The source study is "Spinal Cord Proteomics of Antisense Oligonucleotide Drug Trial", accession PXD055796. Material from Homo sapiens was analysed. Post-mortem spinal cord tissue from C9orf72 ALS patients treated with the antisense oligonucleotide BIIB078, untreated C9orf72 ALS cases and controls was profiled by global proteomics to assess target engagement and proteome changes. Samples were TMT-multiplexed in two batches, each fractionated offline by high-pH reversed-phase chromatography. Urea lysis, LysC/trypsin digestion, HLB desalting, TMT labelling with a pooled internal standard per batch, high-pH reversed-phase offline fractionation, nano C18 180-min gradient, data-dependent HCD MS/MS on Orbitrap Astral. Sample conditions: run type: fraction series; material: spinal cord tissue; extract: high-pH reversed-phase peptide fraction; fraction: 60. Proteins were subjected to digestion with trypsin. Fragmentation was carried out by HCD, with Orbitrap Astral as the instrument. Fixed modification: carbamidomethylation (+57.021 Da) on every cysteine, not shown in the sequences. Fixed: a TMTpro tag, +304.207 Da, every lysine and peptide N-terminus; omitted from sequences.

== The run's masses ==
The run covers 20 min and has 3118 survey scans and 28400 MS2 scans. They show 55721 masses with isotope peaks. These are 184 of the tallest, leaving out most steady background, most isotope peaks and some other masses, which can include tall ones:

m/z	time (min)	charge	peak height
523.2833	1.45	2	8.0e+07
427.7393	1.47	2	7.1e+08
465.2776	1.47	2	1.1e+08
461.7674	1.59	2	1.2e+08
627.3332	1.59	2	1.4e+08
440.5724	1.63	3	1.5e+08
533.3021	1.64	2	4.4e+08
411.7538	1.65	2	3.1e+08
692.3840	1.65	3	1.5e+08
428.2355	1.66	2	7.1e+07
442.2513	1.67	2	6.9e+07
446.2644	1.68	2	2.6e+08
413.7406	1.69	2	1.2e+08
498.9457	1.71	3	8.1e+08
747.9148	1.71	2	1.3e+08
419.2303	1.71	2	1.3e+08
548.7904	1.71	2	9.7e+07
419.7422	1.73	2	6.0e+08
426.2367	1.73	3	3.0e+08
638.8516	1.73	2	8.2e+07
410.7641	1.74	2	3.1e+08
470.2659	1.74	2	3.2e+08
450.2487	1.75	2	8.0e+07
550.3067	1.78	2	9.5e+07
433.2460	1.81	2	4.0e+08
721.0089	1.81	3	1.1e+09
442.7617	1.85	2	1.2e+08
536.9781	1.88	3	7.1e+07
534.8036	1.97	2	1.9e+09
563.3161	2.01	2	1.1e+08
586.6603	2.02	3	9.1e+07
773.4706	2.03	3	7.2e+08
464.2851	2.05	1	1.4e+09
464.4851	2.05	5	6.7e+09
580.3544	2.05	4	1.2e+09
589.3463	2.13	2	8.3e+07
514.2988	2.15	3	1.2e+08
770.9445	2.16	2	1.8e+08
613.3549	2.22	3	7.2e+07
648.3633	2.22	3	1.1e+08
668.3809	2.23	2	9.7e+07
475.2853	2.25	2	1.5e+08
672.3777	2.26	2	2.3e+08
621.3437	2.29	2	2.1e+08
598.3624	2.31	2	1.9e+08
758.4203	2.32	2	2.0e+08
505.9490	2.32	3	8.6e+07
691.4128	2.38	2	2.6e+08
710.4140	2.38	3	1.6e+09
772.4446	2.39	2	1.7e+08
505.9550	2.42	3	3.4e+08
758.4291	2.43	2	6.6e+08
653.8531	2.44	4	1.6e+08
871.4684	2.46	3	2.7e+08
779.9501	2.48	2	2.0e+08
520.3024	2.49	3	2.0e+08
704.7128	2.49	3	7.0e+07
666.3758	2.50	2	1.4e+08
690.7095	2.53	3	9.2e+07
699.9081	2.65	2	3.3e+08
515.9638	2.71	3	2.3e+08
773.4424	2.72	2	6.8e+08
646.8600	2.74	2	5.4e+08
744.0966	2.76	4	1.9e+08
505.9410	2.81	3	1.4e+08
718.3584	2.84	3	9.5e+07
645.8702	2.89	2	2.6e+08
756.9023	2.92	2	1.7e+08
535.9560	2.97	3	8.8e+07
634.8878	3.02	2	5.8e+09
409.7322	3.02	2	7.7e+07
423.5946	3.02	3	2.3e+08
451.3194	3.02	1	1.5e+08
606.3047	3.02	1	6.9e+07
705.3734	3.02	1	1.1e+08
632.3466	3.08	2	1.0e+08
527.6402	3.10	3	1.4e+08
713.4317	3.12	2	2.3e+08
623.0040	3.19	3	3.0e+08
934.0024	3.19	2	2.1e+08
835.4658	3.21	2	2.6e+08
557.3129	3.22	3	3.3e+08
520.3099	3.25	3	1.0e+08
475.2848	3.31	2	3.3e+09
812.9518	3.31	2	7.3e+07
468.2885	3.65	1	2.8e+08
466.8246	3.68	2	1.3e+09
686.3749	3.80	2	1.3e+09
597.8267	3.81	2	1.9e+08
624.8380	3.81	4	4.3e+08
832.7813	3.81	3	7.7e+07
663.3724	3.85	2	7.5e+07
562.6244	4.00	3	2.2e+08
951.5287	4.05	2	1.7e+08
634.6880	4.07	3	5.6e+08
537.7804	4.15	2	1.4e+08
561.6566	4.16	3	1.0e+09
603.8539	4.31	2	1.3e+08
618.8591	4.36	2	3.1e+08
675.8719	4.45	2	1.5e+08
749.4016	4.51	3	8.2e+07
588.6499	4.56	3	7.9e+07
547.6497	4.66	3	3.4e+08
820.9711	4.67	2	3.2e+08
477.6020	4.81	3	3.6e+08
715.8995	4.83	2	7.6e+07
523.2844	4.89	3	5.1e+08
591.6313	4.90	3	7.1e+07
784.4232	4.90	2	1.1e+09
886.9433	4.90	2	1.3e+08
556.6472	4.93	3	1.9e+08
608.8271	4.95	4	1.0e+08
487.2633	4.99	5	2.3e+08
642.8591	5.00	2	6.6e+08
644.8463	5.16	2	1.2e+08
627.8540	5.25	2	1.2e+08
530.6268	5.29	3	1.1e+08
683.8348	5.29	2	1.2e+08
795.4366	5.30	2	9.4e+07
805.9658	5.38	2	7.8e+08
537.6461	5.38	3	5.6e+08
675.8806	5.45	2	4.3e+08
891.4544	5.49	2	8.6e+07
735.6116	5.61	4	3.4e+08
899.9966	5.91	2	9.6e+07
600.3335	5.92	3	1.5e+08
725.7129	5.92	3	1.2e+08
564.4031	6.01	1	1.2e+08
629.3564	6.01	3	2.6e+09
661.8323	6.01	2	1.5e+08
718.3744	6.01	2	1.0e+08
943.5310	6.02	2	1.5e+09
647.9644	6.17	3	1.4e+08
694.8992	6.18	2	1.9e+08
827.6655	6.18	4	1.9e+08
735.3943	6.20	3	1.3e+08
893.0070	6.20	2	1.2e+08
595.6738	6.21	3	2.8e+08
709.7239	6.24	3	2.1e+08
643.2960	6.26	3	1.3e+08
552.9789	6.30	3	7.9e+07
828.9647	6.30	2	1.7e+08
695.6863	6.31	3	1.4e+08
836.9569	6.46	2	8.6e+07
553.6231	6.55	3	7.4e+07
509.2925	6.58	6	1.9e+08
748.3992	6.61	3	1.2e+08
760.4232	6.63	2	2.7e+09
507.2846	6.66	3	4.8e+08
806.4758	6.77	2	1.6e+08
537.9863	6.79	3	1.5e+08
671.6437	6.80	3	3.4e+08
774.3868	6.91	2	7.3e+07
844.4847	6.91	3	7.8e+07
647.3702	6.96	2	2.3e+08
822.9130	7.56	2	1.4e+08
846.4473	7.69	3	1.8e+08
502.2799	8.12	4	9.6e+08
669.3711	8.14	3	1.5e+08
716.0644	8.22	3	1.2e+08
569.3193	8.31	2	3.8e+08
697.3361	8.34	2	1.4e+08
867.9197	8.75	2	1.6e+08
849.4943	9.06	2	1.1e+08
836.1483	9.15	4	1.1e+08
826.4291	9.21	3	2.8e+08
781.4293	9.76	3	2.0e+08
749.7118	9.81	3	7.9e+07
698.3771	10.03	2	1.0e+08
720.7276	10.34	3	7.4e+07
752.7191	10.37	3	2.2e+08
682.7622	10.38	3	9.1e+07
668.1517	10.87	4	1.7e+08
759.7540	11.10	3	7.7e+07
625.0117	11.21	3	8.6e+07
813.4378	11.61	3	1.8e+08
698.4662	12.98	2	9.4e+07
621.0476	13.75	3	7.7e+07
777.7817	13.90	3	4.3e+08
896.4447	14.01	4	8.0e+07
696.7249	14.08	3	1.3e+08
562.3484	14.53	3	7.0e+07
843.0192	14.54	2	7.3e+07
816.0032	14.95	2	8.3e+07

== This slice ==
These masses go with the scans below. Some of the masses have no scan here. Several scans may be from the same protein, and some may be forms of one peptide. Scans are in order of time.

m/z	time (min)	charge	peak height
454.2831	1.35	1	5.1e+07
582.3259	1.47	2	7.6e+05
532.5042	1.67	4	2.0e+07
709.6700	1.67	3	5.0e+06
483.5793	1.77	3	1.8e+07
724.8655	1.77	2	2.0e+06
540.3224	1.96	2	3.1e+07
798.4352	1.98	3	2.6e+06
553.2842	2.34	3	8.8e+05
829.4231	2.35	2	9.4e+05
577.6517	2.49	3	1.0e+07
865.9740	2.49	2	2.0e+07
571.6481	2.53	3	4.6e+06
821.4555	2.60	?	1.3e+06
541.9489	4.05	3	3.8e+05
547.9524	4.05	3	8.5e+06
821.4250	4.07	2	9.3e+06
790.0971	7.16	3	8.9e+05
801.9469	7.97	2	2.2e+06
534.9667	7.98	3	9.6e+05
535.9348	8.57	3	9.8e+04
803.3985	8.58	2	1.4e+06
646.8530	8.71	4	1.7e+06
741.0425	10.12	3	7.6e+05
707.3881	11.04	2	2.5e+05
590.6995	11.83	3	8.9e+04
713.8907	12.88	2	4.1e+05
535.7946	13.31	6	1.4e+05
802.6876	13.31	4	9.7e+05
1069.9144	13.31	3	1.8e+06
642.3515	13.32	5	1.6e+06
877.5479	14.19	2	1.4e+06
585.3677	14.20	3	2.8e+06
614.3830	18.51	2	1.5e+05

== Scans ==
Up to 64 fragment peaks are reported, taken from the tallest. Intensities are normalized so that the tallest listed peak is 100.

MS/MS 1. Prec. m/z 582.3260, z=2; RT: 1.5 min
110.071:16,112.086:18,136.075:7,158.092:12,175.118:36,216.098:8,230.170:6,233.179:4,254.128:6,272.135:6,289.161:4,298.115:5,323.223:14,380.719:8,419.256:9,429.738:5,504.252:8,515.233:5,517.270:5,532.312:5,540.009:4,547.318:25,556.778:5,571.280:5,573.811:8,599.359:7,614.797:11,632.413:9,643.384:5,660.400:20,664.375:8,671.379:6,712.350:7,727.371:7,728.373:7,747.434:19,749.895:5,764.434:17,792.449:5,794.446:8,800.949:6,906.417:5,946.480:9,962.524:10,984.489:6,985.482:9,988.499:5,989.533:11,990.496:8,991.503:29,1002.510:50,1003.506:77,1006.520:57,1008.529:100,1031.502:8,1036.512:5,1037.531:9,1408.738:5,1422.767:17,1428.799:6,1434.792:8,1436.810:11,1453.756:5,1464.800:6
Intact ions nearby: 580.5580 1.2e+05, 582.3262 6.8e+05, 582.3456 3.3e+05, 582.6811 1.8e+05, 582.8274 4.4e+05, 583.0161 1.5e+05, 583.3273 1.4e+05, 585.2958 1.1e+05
Peptide: NQLSQNR - 0.98
Protein: Metastasis-associated protein MTA2 (MTA2, O94776)
Annotated peaks: 175.118 (y1) | 289.161 (y2) | 504.252 (y4) | 419.256 (b1) | 547.318 (b2) | 660.400 (b3) | 747.434 (b4) | 989.533 (b6) | 158.092 (y1-NH3) | 272.135 (y2-NH3) | 728.373 (y6-NH3) | 573.811 (precursor-NH3^2+) | 112.086 (immonium R-NH3)

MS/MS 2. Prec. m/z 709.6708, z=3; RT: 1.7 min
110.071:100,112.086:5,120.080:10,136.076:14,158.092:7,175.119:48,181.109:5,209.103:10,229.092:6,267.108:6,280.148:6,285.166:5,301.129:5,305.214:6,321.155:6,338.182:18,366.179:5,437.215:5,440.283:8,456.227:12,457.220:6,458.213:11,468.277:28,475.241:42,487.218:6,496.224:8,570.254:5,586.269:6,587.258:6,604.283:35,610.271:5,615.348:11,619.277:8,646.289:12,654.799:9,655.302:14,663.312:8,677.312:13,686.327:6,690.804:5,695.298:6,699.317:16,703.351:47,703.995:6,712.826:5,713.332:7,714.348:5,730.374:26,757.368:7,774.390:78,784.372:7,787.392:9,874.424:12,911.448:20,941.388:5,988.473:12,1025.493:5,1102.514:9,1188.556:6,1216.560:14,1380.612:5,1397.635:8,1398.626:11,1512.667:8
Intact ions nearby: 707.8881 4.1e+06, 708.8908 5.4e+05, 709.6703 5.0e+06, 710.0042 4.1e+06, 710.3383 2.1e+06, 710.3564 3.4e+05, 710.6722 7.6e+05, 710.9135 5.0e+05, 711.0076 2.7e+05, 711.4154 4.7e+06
Peptide: YFDGSGGNNHAVEHYR - 0.99
Protein: Ubiquitin carboxyl-terminal hydrolase 5 (USP5, P45974)
Annotated peaks: 175.119 (y1) | 338.182 (y2) | 475.241 (y3) | 604.283 (y4) | 703.351 (y5) | 774.390 (y6) | 911.448 (y7) | 456.227 (y7^2+) | 1025.493 (y8) | 1397.635 (y13) | 699.317 (y13^2+) | 1512.667 (y14) | 468.277 (b1) | 615.348 (b2) | 730.374 (b3) | 787.392 (b4) | 874.424 (b5) | 988.473 (b7) | 1102.514 (b8) | 1216.560 (b9) | 677.312 (b10^2+) | 712.826 (b11^2+) | 158.092 (y1-NH3) | 321.155 (y2-NH3) | 458.213 (y3-NH3) | 586.269 (y4-H2O) | 587.258 (y4-NH3) | 686.327 (y5-NH3) | 757.368 (y6-NH3) | 1380.612 (y13-NH3) | 690.804 (y13-NH3^2+) | 440.283 (a1) | 1188.556 (a9) | 703.995 (precursor-NH3^3+) | 181.109 (internal HA-CO) | 209.103 (internal HA) | 229.092 (internal NN) | 267.108 (internal EH) | 301.129 (internal HY) | 366.179 (internal VEH) | 437.215 (internal HAVE) | 110.071 (immonium H) | 112.086 (immonium R-NH3) | 120.080 (immonium F) | 136.076 (immonium Y) | 305.214 (intact tag) | 713.332 (b11^2+ M+1)

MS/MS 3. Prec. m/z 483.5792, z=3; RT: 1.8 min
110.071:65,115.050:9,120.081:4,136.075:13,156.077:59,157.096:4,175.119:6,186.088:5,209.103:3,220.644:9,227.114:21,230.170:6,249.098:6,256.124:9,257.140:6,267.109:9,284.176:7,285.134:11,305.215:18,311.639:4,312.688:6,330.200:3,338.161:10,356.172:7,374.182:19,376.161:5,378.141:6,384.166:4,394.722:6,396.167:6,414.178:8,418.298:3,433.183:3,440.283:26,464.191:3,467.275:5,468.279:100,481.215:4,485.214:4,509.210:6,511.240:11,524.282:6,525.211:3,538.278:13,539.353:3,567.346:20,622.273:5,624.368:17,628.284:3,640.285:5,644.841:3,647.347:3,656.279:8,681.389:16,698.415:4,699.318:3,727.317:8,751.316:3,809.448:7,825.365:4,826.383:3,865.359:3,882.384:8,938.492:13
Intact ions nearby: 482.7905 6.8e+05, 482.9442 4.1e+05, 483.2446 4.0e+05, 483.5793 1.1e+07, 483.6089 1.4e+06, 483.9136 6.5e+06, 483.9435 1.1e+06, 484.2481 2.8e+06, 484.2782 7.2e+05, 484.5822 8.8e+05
Peptide: YVGGQEHFAH - 0.99
Protein: Alpha-1-acid glycoprotein 1 (ORM1, P02763)
Annotated peaks: 156.077 (y1) | 227.114 (y2) | 374.182 (y3) | 511.240 (y4) | 256.124 (y4^2+) | 640.285 (y5) | 825.365 (y7) | 882.384 (y8) | 468.279 (b1) | 567.346 (b2) | 624.368 (b3) | 681.389 (b4) | 809.448 (b5) | 938.492 (b6) | 538.278 (b7^2+) | 209.103 (y2-H2O) | 356.172 (y3-H2O) | 622.273 (y5-H2O) | 311.639 (y5-H2O^2+) | 751.316 (y6-NH3) | 376.161 (y6-NH3^2+) | 865.359 (y8-NH3) | 433.183 (y8-NH3^2+) | 440.283 (a1) | 539.353 (a2) | 115.050 (internal GG) | 157.096 (internal VG) | 186.088 (internal GQ) | 249.098 (internal EH-H2O) | 257.140 (internal HF-CO) | 267.109 (internal EH) | 285.134 (internal HF) | 396.167 (internal EHF-H2O) | 414.178 (internal EHF) | 485.214 (internal EHFA) | 110.071 (immonium H) | 120.081 (immonium F) | 136.075 (immonium Y) | 305.215 (intact tag)

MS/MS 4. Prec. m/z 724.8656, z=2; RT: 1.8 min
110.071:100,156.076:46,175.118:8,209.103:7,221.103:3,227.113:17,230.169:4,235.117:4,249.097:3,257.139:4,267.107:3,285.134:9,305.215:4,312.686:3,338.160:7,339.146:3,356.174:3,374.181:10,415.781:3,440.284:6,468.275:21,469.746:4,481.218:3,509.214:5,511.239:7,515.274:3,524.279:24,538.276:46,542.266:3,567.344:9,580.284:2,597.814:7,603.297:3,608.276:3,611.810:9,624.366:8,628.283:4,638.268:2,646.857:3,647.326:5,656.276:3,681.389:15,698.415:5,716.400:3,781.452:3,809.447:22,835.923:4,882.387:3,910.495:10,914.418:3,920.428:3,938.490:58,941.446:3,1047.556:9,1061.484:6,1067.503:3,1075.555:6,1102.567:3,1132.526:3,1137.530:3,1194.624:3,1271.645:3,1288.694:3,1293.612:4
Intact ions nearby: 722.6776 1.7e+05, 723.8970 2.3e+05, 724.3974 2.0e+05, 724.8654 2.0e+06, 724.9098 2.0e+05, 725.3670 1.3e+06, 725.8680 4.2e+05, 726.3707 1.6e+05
Same neutral mass as scan 3, at another charge and at about the same time. Recurring here: scan 3's b5, b6, b7^2+, y1, y2, y3, y4 and y8.
Peptide: YVGGQEHFAH - 0.99
Protein: Alpha-1-acid glycoprotein 1 (ORM1, P02763)
Annotated peaks: 156.076 (y1) | 227.113 (y2) | 374.181 (y3) | 511.239 (y4) | 882.387 (y8) | 468.275 (b1) | 567.344 (b2) | 624.366 (b3) | 681.389 (b4) | 809.447 (b5) | 938.490 (b6) | 1075.555 (b7) | 538.276 (b7^2+) | 611.810 (b8^2+) | 647.326 (b9^2+) | 209.103 (y2-H2O) | 603.297 (b8-NH3^2+) | 440.284 (a1) | 781.452 (a5) | 910.495 (a6) | 1047.556 (a7) | 249.097 (internal EH-H2O) | 257.139 (internal HF-CO) | 267.107 (internal EH) | 285.134 (internal HF) | 110.071 (immonium H) | 305.215 (intact tag)

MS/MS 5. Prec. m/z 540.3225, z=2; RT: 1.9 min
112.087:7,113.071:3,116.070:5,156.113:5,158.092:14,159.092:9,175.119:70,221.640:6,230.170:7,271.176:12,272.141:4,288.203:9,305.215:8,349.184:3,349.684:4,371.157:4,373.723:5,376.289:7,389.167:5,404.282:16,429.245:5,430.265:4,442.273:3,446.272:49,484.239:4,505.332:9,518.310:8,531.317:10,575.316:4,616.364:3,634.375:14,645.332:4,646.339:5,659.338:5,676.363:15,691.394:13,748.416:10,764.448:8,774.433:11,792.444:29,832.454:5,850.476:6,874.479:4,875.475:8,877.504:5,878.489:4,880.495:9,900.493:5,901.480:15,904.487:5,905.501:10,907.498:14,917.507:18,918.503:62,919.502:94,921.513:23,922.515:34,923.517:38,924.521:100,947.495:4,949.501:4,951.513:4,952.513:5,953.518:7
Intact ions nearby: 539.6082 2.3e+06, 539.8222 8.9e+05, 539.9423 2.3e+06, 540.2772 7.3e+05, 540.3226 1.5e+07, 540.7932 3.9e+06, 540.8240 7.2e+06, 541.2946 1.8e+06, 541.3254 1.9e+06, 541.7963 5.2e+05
Peptide: VTEGTIR - 0.99
Protein: Band 4.1-like protein 2 (EPB41L2, O43491)
Annotated peaks: 175.119 (y1) | 288.203 (y2) | 446.272 (y4) | 575.316 (y5) | 676.363 (y6) | 404.282 (b1) | 505.332 (b2) | 634.375 (b3) | 691.394 (b4) | 792.444 (b5) | 158.092 (y1-NH3) | 271.176 (y2-NH3) | 429.245 (y4-NH3) | 659.338 (y6-NH3) | 616.364 (b3-H2O) | 774.433 (b5-H2O) | 376.289 (a1) | 764.448 (a5) | 531.317 (precursor-H2O^2+) | 389.167 (internal TEGT) | 112.087 (immonium R-NH3) | 305.215 (intact tag)

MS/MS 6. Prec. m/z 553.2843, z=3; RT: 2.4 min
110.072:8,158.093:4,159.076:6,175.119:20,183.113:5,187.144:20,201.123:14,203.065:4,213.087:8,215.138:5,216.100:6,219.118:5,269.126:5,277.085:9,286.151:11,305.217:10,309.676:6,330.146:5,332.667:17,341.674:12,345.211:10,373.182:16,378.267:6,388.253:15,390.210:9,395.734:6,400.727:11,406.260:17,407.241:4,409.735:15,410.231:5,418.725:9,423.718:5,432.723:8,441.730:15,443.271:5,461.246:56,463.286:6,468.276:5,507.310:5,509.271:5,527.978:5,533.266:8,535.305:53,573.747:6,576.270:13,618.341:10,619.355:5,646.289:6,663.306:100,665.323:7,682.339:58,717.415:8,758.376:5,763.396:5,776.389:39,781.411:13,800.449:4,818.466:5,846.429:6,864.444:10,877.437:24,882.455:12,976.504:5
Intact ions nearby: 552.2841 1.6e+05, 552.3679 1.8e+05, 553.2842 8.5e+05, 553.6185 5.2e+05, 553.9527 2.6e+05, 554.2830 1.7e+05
Peptide: TEM(+15.99)VTISDASQR - 0.99
Protein: Band 4.1-like protein 2 (EPB41L2, O43491)
Annotated peaks: 175.119 (y1) | 390.210 (y3) | 461.246 (y4) | 576.270 (y5) | 663.306 (y6) | 776.389 (y7) | 877.437 (y8) | 976.504 (y9) | 406.260 (b1) | 535.305 (b2) | 682.339 (b3) | 781.411 (b4) | 882.455 (b5) | 158.093 (y1-NH3) | 286.151 (y2-NH3) | 373.182 (y3-NH3) | 758.376 (y7-H2O) | 618.341 (b3-CH4SO) | 717.415 (b4-CH4SO) | 763.396 (b4-H2O) | 864.444 (b5-H2O) | 378.267 (a1) | 507.310 (a2) | 159.076 (internal AS) | 183.113 (internal VT-H2O) | 187.144 (internal TI-CO) | 201.123 (internal VT) | 203.065 (internal SD) | 215.138 (internal TI) | 216.100 (internal SQ) | 277.085 (internal EM(+15.99)) | 305.217 (intact tag)

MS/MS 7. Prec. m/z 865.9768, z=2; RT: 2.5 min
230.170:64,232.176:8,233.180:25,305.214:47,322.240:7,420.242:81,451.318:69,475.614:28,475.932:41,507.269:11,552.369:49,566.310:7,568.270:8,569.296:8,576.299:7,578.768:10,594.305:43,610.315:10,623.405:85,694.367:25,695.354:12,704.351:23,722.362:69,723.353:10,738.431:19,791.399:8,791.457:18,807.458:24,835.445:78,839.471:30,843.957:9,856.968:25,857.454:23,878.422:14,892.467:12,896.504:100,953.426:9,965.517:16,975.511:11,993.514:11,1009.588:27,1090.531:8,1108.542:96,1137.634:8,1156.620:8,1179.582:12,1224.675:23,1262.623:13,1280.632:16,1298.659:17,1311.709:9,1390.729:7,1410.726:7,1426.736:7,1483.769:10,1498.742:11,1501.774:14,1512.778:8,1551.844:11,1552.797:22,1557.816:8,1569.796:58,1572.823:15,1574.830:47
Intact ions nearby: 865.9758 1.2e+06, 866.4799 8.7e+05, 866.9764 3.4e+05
Peptide: DSSQLGTDATK - 0.99
Protein: Band 4.1-like protein 2 (EPB41L2, O43491)
Annotated peaks: 451.318 (y1) | 552.369 (y2) | 623.405 (y3) | 738.431 (y4) | 839.471 (y5) | 896.504 (y6) | 1009.588 (y7) | 1137.634 (y8) | 1224.675 (y9) | 1311.709 (y10) | 420.242 (b1) | 507.269 (b2) | 594.305 (b3) | 722.362 (b4) | 835.445 (b5) | 892.467 (b6) | 993.514 (b7) | 1108.542 (b8) | 1179.582 (b9) | 1280.632 (b10) | 576.299 (b3-H2O) | 704.351 (b4-H2O) | 975.511 (b7-H2O) | 1090.531 (b8-H2O) | 1262.623 (b10-H2O) | 566.310 (a3) | 694.367 (a4) | 965.517 (a7) | 856.968 (precursor-H2O^2+) | 857.454 (precursor-NH3^2+) | 305.214 (intact tag)

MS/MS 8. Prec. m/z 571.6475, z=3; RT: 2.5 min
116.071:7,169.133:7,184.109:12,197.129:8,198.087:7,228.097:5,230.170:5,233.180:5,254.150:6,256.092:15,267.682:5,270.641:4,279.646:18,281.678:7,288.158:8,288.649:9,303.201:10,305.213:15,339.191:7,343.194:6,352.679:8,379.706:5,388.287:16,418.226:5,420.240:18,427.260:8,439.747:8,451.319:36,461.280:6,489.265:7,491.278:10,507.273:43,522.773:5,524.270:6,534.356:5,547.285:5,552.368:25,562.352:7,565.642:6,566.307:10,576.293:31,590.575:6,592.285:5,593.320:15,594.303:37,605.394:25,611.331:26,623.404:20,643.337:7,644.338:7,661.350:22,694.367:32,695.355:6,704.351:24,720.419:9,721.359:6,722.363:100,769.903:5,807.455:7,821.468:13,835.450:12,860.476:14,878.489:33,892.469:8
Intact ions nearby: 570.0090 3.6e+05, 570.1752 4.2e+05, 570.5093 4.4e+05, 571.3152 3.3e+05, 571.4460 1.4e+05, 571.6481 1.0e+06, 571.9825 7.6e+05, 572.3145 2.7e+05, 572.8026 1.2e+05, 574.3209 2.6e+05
Peptide: no reliable match

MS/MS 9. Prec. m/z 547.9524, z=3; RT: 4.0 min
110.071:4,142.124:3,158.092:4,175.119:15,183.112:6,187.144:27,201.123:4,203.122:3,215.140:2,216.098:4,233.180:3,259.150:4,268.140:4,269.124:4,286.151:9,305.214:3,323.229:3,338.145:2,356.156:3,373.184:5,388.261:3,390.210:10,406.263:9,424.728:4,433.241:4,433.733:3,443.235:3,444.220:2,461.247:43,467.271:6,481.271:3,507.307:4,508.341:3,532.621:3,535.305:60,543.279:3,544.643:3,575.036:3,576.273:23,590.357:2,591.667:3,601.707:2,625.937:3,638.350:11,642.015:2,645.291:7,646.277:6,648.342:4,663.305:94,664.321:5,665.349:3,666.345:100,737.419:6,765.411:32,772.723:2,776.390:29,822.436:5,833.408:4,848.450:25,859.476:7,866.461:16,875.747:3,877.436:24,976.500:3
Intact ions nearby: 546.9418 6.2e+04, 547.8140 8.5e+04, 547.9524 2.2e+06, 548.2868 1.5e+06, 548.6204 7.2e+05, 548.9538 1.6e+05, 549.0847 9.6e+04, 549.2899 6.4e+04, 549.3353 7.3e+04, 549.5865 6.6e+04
Compared with scan 6, the neutral mass is about 16.00 Da lighter. Shared peaks include that scan's y1, y3, y4, y5, y6, y7, y8 and y9. Moved by the same mass: that scan's b3 to 666.345, b4 to 765.411, b5 to 866.461.
Peptide: TEMVTISDASQR - 0.99
Protein: Band 4.1-like protein 2 (EPB41L2, O43491)
Annotated peaks: 175.119 (y1) | 390.210 (y3) | 461.247 (y4) | 576.273 (y5) | 663.305 (y6) | 776.390 (y7) | 877.436 (y8) | 976.500 (y9) | 406.263 (b1) | 535.305 (b2) | 666.345 (b3) | 765.411 (b4) | 866.461 (b5) | 158.092 (y1-NH3) | 286.151 (y2-NH3) | 373.184 (y3-NH3) | 443.235 (y4-H2O) | 444.220 (y4-NH3) | 645.291 (y6-H2O) | 646.277 (y6-NH3) | 848.450 (b5-H2O) | 507.307 (a2) | 638.350 (a3) | 737.419 (a4) | 183.112 (internal VT-H2O) | 187.144 (internal TI-CO) | 201.123 (internal VT) | 215.140 (internal TI) | 216.098 (internal SQ) | 305.214 (intact tag)

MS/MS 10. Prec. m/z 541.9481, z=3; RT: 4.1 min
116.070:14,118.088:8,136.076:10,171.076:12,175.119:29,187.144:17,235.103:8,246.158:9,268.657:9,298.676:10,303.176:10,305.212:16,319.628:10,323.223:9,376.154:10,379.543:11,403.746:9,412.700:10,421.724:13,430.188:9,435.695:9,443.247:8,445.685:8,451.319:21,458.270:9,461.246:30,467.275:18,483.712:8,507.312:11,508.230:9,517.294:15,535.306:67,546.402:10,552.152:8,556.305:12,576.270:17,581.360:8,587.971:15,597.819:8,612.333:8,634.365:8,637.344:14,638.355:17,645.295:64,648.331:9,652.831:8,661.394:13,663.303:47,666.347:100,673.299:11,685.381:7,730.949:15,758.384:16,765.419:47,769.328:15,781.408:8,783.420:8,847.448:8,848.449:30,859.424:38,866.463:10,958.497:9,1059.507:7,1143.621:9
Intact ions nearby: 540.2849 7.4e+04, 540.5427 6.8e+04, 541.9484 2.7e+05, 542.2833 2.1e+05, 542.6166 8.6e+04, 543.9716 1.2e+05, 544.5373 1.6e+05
Compared with scan 9, the neutral mass is about 18.01 Da lighter. The peaks in common include scan 9's b2, b3, b4, b5, y1, y4 and y5. Moved by the same mass: scan 9's y6 to 645.295, y7 to 758.384, y8 to 859.424, y9 to 958.497.
Peptide: TEMVTIS(-18.01)DASQR - 0.80
Protein: Band 4.1-like protein 2 (EPB41L2, O43491), if the peptide is right
Annotated peaks: 175.119 (y1) | 303.176 (y2) | 461.246 (y4) | 576.270 (y5) | 645.295 (y6) | 758.384 (y7) | 859.424 (y8) | 958.497 (y9) | 535.306 (b2) | 666.347 (b3) | 765.419 (b4) | 866.463 (b5) | 517.294 (b2-H2O) | 648.331 (b3-H2O) | 848.449 (b5-H2O) | 507.312 (a2) | 638.355 (a3) | 305.212 (intact tag)

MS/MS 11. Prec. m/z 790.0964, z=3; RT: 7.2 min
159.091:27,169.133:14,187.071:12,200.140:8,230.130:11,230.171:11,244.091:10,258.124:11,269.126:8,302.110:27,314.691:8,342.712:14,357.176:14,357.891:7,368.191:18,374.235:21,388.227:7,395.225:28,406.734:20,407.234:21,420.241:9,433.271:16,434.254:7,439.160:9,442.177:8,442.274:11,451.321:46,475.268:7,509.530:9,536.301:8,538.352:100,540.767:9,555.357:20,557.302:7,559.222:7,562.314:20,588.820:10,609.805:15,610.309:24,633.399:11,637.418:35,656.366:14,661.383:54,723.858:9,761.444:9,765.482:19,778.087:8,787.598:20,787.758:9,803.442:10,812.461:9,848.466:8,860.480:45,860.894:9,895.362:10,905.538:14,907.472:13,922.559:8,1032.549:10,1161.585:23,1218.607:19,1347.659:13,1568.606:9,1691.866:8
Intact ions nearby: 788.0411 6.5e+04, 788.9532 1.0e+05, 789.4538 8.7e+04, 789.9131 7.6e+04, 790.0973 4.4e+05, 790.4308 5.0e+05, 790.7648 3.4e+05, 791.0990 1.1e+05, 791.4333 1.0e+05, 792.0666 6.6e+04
Peptide: QEVQAWDGEVRQ(+0.98)VSK - 0.90
Protein: Ubiquitin carboxyl-terminal hydrolase 5 (USP5, P45974)
Annotated peaks: 451.321 (y1) | 538.352 (y2) | 637.418 (y3) | 922.559 (y5) | 433.271 (b1) | 562.314 (b2) | 661.383 (b3) | 860.480 (b5) | 1161.585 (b7) | 1218.607 (b8) | 1347.659 (b9) | 905.538 (y5-NH3) | 633.399 (a3) | 187.071 (internal GE) | 230.130 (internal AW-CO) | 258.124 (internal AW) | 357.176 (internal EVQ) | 159.091 (immonium W)

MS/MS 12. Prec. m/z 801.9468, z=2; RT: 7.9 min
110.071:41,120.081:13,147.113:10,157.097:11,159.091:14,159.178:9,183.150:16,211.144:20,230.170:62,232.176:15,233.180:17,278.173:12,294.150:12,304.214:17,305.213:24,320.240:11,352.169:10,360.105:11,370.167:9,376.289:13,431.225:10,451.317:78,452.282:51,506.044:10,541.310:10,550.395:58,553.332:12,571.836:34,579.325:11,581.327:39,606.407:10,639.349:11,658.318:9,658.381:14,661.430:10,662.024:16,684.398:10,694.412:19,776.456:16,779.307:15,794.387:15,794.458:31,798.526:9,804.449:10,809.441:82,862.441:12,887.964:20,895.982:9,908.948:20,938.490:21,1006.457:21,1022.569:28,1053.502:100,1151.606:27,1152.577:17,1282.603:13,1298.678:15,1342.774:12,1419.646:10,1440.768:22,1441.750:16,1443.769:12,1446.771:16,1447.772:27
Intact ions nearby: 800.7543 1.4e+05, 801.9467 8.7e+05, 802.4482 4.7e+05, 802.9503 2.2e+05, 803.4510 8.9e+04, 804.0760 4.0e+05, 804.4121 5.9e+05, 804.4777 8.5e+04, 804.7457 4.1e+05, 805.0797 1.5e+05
Peptide: FELDEDVK - 0.99
Protein: Ubiquitin carboxyl-terminal hydrolase 5 (USP5, P45974)
Annotated peaks: 451.317 (y1) | 550.395 (y2) | 794.458 (y4) | 1022.569 (y6) | 1151.606 (y7) | 452.282 (b1) | 581.327 (b2) | 694.412 (b3) | 809.441 (b4) | 938.490 (b5) | 1053.502 (b6) | 1152.577 (b7) | 776.456 (y4-H2O) | 553.332 (a2) | 360.105 (internal DED) | 120.081 (immonium F) | 305.213 (intact tag)

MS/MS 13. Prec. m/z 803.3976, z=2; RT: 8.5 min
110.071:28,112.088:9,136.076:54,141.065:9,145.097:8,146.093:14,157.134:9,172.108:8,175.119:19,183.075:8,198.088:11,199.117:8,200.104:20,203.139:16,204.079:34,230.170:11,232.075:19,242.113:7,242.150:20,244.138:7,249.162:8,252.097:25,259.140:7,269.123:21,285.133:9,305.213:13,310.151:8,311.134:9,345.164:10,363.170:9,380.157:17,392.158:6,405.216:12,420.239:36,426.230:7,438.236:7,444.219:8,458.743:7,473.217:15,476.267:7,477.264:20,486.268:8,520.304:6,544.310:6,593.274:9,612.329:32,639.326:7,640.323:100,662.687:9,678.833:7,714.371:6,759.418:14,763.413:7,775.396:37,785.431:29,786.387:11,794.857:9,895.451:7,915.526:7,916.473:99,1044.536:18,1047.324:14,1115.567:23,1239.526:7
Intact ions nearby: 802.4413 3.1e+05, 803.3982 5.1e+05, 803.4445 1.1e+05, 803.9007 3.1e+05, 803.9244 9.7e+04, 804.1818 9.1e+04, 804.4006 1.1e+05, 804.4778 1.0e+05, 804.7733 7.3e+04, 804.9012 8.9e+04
Peptide: DGYYIQAQCAI - 0.99
Protein: GTP-binding nuclear protein Ran (RAN, P62826)
Annotated peaks: 203.139 (y2) | 363.170 (y3) | 420.239 (b1) | 477.264 (b2) | 640.323 (b3) | 916.473 (b5) | 1044.536 (b6) | 1115.567 (b7) | 473.217 (y4-H2O) | 786.387 (y7-NH3) | 612.329 (a3) | 405.216 (internal YIQ) | 136.076 (immonium Y) | 305.213 (intact tag)

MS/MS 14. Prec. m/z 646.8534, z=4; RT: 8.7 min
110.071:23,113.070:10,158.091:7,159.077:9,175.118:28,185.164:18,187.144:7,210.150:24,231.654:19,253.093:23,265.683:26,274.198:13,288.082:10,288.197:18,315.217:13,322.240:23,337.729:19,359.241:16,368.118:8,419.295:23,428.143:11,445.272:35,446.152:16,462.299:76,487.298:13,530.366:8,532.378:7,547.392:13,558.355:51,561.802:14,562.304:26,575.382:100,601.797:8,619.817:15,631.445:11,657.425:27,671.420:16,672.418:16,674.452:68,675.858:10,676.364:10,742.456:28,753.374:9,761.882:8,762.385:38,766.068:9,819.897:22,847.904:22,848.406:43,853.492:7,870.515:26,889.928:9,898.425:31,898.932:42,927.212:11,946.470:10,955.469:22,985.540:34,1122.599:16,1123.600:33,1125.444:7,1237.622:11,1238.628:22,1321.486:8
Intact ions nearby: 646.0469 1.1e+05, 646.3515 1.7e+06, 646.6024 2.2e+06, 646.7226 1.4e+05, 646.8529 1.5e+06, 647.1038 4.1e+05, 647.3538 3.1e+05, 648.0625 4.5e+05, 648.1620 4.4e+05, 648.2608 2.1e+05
Peptide: RIVITGDGDIDHDQALAQAIR selected as M+3 - 0.90
Protein: Band 4.1-like protein 2 (EPB41L2, O43491)
Annotated peaks: 175.118 (y1) | 359.241 (y3) | 487.298 (y4) | 671.420 (y6) | 742.456 (y7) | 870.515 (y8) | 985.540 (y9) | 1122.599 (y10) | 561.802 (y10^2+) | 1237.622 (y11) | 675.858 (y12^2+) | 761.882 (y14^2+) | 847.904 (y16^2+) | 898.425 (y17^2+) | 158.091 (y1-NH3) | 853.492 (y8-NH3) | 753.374 (y14-NH3^2+) | 946.470 (y18-NH3^2+) | 288.082 (internal DGD) | 368.118 (internal DHD) | 110.071 (immonium H) | 562.304 (y10^2+ M+1) | 672.418 (y6 M+1) | 676.364 (y12^2+ M+1) | 762.385 (y14^2+ M+1) | 848.406 (y16^2+ M+1) | 898.932 (y17^2+ M+1) | 1123.600 (y10 M+1) | 1238.628 (y11 M+1)

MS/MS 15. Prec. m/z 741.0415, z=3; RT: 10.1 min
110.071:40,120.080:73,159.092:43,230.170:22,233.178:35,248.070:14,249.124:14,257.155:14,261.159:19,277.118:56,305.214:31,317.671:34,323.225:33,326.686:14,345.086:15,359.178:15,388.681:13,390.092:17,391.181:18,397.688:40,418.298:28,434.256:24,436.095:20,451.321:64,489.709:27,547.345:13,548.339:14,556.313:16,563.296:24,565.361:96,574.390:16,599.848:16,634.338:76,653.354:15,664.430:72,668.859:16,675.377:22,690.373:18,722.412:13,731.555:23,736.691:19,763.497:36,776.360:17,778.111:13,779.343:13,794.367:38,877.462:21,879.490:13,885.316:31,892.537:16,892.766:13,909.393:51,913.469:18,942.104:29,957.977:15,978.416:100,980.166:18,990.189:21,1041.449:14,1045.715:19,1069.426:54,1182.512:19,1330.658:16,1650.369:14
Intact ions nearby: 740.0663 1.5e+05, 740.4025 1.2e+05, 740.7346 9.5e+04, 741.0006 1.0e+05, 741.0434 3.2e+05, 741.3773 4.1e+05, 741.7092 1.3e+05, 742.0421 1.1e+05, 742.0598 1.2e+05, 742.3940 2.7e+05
Peptide: EEACDCLFEVVNK - 0.99
Protein: Exportin-T (XPOT, O43592)
Annotated peaks: 451.321 (y1) | 565.361 (y2) | 664.430 (y3) | 763.497 (y4) | 892.537 (y5) | 434.256 (b1) | 563.296 (b2) | 634.338 (b3) | 794.367 (b4) | 909.393 (b5) | 1069.426 (b6) | 1182.512 (b7) | 548.339 (y2-NH3) | 776.360 (b4-H2O) | 436.095 (internal CDC) | 120.080 (immonium F) | 305.214 (intact tag)

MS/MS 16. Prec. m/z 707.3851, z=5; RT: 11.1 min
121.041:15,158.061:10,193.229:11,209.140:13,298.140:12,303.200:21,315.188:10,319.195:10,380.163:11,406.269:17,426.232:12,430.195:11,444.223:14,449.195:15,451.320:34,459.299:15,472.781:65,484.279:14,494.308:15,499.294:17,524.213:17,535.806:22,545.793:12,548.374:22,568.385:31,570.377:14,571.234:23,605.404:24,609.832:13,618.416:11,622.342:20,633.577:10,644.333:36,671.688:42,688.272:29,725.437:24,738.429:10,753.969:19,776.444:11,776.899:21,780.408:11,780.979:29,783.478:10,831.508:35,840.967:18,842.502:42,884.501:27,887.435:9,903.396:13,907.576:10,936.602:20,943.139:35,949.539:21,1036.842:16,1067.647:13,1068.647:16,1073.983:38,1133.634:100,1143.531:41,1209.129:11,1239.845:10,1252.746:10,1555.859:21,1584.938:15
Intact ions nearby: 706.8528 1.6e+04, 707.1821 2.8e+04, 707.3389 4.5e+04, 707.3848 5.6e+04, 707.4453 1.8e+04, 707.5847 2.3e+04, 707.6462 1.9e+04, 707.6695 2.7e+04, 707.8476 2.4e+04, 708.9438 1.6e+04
Peptide: not identified

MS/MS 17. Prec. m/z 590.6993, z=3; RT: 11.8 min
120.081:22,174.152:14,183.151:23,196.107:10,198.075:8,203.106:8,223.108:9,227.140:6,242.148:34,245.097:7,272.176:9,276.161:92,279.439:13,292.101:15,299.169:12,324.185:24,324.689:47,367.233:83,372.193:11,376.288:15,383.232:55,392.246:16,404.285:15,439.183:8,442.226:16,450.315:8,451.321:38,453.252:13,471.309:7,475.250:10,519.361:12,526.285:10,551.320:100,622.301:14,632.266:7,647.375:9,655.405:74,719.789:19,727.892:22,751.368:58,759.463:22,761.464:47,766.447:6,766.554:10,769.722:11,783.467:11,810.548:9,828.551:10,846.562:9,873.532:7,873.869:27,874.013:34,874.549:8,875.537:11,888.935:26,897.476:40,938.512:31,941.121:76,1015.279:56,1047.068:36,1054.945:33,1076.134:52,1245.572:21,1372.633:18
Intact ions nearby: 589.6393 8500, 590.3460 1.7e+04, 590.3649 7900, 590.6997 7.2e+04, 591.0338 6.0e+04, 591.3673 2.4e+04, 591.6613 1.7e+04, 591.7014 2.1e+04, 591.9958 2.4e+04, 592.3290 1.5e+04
Peptide: VM(+15.99)PLIIQGFK - 0.99
Protein: Selenide, water dikinase 1 (SEPHS1, P49903)
Annotated peaks: 451.321 (y1) | 655.405 (y3) | 783.467 (y4) | 404.285 (b1) | 551.320 (b2) | 761.464 (b4) | 874.549 (b5) | 766.447 (y4-NH3) | 810.548 (b5-CH4SO) | 376.288 (a1) | 120.081 (immonium F)

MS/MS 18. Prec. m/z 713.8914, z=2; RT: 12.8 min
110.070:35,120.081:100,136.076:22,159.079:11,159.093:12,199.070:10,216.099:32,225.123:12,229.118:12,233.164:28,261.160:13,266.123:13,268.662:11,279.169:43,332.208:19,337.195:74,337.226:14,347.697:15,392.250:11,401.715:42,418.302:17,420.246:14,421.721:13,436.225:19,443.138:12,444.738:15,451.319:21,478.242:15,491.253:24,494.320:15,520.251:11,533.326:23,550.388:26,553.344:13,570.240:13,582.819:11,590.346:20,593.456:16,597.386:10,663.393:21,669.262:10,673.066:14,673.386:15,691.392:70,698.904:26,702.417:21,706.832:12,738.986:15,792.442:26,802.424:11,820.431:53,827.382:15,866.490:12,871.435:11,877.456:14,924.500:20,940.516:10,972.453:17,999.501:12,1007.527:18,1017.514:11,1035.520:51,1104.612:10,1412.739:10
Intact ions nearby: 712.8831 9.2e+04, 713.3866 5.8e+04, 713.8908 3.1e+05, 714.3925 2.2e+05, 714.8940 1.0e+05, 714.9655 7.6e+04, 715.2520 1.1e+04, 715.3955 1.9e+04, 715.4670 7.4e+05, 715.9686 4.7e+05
Peptide: DLGTESQIFI - 0.99
Protein: Rab GDP dissociation inhibitor beta (GDI2, P50395)
Annotated peaks: 279.169 (y2) | 392.250 (y3) | 1007.527 (y9) | 420.246 (b1) | 533.326 (b2) | 590.346 (b3) | 691.392 (b4) | 820.431 (b5) | 1035.520 (b7) | 261.160 (y2-H2O) | 673.386 (b4-H2O) | 802.424 (b5-H2O) | 1017.514 (b7-H2O) | 663.393 (a4) | 792.442 (a5) | 120.081 (immonium F)

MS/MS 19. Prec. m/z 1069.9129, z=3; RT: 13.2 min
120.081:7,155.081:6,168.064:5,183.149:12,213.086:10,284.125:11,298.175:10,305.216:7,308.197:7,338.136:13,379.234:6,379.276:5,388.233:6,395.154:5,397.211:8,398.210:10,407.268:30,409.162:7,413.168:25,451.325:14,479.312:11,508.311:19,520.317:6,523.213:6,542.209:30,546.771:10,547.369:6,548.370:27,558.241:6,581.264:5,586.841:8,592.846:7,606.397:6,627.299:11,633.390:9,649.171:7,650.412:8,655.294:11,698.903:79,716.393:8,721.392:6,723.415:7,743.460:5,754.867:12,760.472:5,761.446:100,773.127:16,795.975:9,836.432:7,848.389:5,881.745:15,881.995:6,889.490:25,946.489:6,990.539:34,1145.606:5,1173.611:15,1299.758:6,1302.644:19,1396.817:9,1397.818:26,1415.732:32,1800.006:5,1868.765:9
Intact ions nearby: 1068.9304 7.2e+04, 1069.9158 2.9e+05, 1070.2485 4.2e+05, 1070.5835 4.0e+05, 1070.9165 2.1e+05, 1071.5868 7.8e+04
Peptide: GTGLQPGEEELPDIAPPLVTPDEPK - 0.90
Protein: Ubiquitin carboxyl-terminal hydrolase 5 (USP5, P45974)
Annotated peaks: 451.325 (y1) | 548.370 (y2) | 889.490 (y5) | 990.539 (y6) | 1299.758 (y9) | 1396.817 (y10) | 698.903 (y10^2+) | 633.390 (b4) | 761.446 (b5) | 1173.611 (b9) | 1302.644 (b10) | 1415.732 (b11) | 592.846 (y8-H2O^2+) | 1145.606 (a9) | 155.081 (internal PG) | 213.086 (internal PD) | 284.125 (internal PGE) | 298.175 (internal VTP) | 308.197 (internal PPL) | 379.234 (internal IAPP) | 397.211 (internal PDIA) | 407.268 (internal PPLV) | 413.168 (internal PGEE) | 508.311 (internal PPLVT) | 542.209 (internal PGEEE) | 655.294 (internal PGEEEL) | 305.216 (intact tag)

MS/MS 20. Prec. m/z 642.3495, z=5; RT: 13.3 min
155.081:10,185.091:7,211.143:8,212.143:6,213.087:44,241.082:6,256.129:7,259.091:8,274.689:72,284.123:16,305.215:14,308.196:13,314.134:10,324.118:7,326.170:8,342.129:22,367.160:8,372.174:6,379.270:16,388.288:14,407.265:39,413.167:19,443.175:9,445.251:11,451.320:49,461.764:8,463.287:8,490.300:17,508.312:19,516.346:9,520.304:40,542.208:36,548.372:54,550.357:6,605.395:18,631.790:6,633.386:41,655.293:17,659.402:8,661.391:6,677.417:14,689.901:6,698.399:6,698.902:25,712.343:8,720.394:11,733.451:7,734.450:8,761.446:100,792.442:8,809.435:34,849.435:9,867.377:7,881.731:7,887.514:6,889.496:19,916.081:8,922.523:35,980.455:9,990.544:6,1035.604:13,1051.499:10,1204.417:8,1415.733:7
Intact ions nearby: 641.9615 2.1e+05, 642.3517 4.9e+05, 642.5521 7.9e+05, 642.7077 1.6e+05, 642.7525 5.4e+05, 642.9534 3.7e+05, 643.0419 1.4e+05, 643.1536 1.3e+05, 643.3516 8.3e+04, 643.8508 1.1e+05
The same neutral mass as scan 19, at another charge and at about the same time. Shared peaks include that scan's b4, b5, b11, y1, y2, y5, y6 and y10^2+.
Peptide: GTGLQPGEEELPDIAPPLVTPDEPK - 0.99
Protein: Ubiquitin carboxyl-terminal hydrolase 5 (USP5, P45974)
Annotated peaks: 451.320 (y1) | 548.372 (y2) | 274.689 (y2^2+) | 677.417 (y3) | 792.442 (y4) | 889.496 (y5) | 445.251 (y5^2+) | 990.544 (y6) | 698.902 (y10^2+) | 463.287 (b2) | 520.304 (b3) | 633.386 (b4) | 761.446 (b5) | 1415.733 (b11) | 659.402 (y3-H2O) | 689.901 (y10-H2O^2+) | 605.395 (a4) | 733.451 (a5) | 155.081 (internal PG) | 185.091 (internal PD-CO) | 211.143 (internal LP) | 213.087 (internal PD) | 241.082 (internal EE-H2O) | 259.091 (internal EE) | 284.123 (internal PGE) | 308.196 (internal PPL) | 314.134 (internal TPD) | 324.118 (internal PDE-H2O) | 326.170 (internal LPD) | 342.129 (internal PDE) | 372.174 (internal EEL) | 407.265 (internal PPLV) | 413.167 (internal PGEE) | 443.175 (internal TPDE) | 508.312 (internal PPLVT) | 542.208 (internal PGEEE) | 655.293 (internal PGEEEL) | 305.215 (intact tag)

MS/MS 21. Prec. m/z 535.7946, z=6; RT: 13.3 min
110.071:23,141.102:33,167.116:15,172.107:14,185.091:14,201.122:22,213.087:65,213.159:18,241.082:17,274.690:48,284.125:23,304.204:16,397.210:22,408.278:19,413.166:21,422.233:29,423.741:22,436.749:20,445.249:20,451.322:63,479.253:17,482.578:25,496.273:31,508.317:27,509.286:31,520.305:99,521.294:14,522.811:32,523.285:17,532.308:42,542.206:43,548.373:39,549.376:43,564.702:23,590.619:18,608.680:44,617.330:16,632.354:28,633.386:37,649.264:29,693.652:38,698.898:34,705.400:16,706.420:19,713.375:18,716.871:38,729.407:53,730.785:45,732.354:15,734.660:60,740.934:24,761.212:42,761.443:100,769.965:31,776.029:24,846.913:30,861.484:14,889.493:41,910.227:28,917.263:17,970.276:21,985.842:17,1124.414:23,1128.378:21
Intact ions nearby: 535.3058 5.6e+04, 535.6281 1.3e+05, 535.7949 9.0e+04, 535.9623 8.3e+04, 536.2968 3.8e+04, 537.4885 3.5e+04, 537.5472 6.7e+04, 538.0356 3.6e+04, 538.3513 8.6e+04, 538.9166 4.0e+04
Peptide: GTGLQPGEEELPDIAPPLVTPDEPK selected as M+2 - 0.90
Protein: Ubiquitin carboxyl-terminal hydrolase 5 (USP5, P45974)
Annotated peaks: 451.322 (y1) | 548.373 (y2) | 274.690 (y2^2+) | 889.493 (y5) | 445.249 (y5^2+) | 698.898 (y10^2+) | 520.305 (b3) | 633.386 (b4) | 761.443 (b5) | 284.125 (internal PGE) | 397.210 (internal PDIA) | 413.166 (internal PGEE) | 542.206 (internal PGEEE) | 549.376 (y2 M+1)

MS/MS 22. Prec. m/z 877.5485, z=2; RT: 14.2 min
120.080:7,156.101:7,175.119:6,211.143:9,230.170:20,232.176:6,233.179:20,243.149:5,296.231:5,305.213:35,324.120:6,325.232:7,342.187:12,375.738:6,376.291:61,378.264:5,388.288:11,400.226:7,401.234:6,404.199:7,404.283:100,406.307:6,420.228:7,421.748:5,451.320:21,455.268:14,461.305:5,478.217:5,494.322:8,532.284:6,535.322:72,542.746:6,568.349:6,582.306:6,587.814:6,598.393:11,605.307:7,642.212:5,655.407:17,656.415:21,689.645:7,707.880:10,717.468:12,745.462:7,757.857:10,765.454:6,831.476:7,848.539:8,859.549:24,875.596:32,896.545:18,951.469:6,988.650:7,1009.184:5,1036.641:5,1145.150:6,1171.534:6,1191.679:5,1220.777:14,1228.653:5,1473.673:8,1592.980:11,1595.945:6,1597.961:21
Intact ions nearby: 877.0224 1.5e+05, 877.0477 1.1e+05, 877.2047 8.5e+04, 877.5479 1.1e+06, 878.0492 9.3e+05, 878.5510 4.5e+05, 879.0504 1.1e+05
Relative to scan 17, the neutral mass is about 15.99 Da lighter. Recurring here: scan 17's b1, y1 and y3. Shifted by that mass: that scan's b2 to 535.322, b4 to 745.462.
Peptide: VMPLIIQGFK - 0.99
Protein: Selenide, water dikinase 1 (SEPHS1, P49903)
Annotated peaks: 451.320 (y1) | 598.393 (y2) | 655.407 (y3) | 896.545 (y5) | 404.283 (b1) | 535.322 (b2) | 745.462 (b4) | 765.454 (y4-H2O) | 376.291 (a1) | 717.468 (a4) | 342.187 (internal MPL) | 455.268 (internal MPLI) | 120.080 (immonium F) | 305.213 (intact tag)

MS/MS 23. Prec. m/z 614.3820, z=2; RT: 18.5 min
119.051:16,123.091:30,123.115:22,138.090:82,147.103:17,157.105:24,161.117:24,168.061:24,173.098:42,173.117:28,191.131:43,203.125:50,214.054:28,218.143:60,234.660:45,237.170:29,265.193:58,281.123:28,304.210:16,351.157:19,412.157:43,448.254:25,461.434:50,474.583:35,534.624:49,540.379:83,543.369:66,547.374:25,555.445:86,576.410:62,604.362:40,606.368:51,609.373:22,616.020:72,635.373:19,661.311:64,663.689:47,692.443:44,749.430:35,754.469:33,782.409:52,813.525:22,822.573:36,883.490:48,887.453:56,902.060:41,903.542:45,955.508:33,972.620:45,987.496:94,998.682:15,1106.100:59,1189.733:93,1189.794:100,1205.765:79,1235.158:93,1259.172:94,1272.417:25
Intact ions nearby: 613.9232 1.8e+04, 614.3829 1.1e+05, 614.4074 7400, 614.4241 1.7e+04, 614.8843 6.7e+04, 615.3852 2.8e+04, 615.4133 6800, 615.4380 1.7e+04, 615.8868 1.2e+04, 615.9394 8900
Peptide: unknown

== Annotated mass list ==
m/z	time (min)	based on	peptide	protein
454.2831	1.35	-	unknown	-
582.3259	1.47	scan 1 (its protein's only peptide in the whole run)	NQLSQNR	MTA2 (rests on one peptide)
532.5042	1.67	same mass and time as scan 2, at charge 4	YFDGSGGNNHAVEHYR	USP5
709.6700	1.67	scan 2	YFDGSGGNNHAVEHYR	USP5
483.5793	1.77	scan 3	YVGGQEHFAH	ORM1
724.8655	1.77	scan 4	YVGGQEHFAH	ORM1
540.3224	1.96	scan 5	VTEGTIR	EPB41L2
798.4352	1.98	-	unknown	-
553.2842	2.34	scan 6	TEM(+15.99)VTISDASQR	EPB41L2
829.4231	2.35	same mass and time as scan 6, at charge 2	TEM(+15.99)VTISDASQR	EPB41L2
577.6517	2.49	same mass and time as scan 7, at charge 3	DSSQLGTDATK	EPB41L2
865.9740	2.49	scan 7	DSSQLGTDATK	EPB41L2
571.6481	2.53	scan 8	unknown	-
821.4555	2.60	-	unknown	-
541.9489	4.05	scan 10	TEMVTIS(-18.01)DASQR (uncertain)	EPB41L2, if the peptide is right
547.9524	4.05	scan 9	TEMVTISDASQR	EPB41L2
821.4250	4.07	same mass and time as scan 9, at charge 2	TEMVTISDASQR	EPB41L2
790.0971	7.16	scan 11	QEVQAWDGEVRQ(+0.98)VSK	USP5
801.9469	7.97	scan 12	FELDEDVK	USP5
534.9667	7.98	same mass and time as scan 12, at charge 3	FELDEDVK	USP5
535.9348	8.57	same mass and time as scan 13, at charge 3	DGYYIQAQCAI	RAN
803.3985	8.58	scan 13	DGYYIQAQCAI	RAN
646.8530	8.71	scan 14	RIVITGDGDIDHDQALAQAIR selected as M+3	EPB41L2
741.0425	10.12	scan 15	EEACDCLFEVVNK	XPOT
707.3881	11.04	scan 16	unknown	-
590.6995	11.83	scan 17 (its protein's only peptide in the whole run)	VM(+15.99)PLIIQGFK	SEPHS1 (rests on one peptide)
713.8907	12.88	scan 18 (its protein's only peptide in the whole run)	DLGTESQIFI	GDI2 (rests on one peptide)
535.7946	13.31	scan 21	GTGLQPGEEELPDIAPPLVTPDEPK selected as M+2	USP5
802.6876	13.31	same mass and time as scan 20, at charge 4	GTGLQPGEEELPDIAPPLVTPDEPK	USP5
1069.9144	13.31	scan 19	GTGLQPGEEELPDIAPPLVTPDEPK	USP5
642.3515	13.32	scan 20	GTGLQPGEEELPDIAPPLVTPDEPK	USP5
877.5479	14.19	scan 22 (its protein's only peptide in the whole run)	VMPLIIQGFK	SEPHS1 (rests on one peptide)
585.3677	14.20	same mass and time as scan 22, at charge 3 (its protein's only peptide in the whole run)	VMPLIIQGFK	SEPHS1 (rests on one peptide)
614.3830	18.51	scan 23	unknown	-

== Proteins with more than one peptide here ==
- Scans 2, 11, 12, 19, 20 and 21: 4 peptides of Ubiquitin carboxyl-terminal hydrolase 5 (USP5, P45974). These scans cover residues 114-121, 164-178, 223-238 and 604-628 of its 858 residues.
- Scans 5, 6, 7, 9 and 14: 4 peptides of Band 4.1-like protein 2 (EPB41L2, O43491). These scans cover residues 14-24, 762-768, 875-886 and 957-977 of its 1005 residues. Scan 10 may belong here too.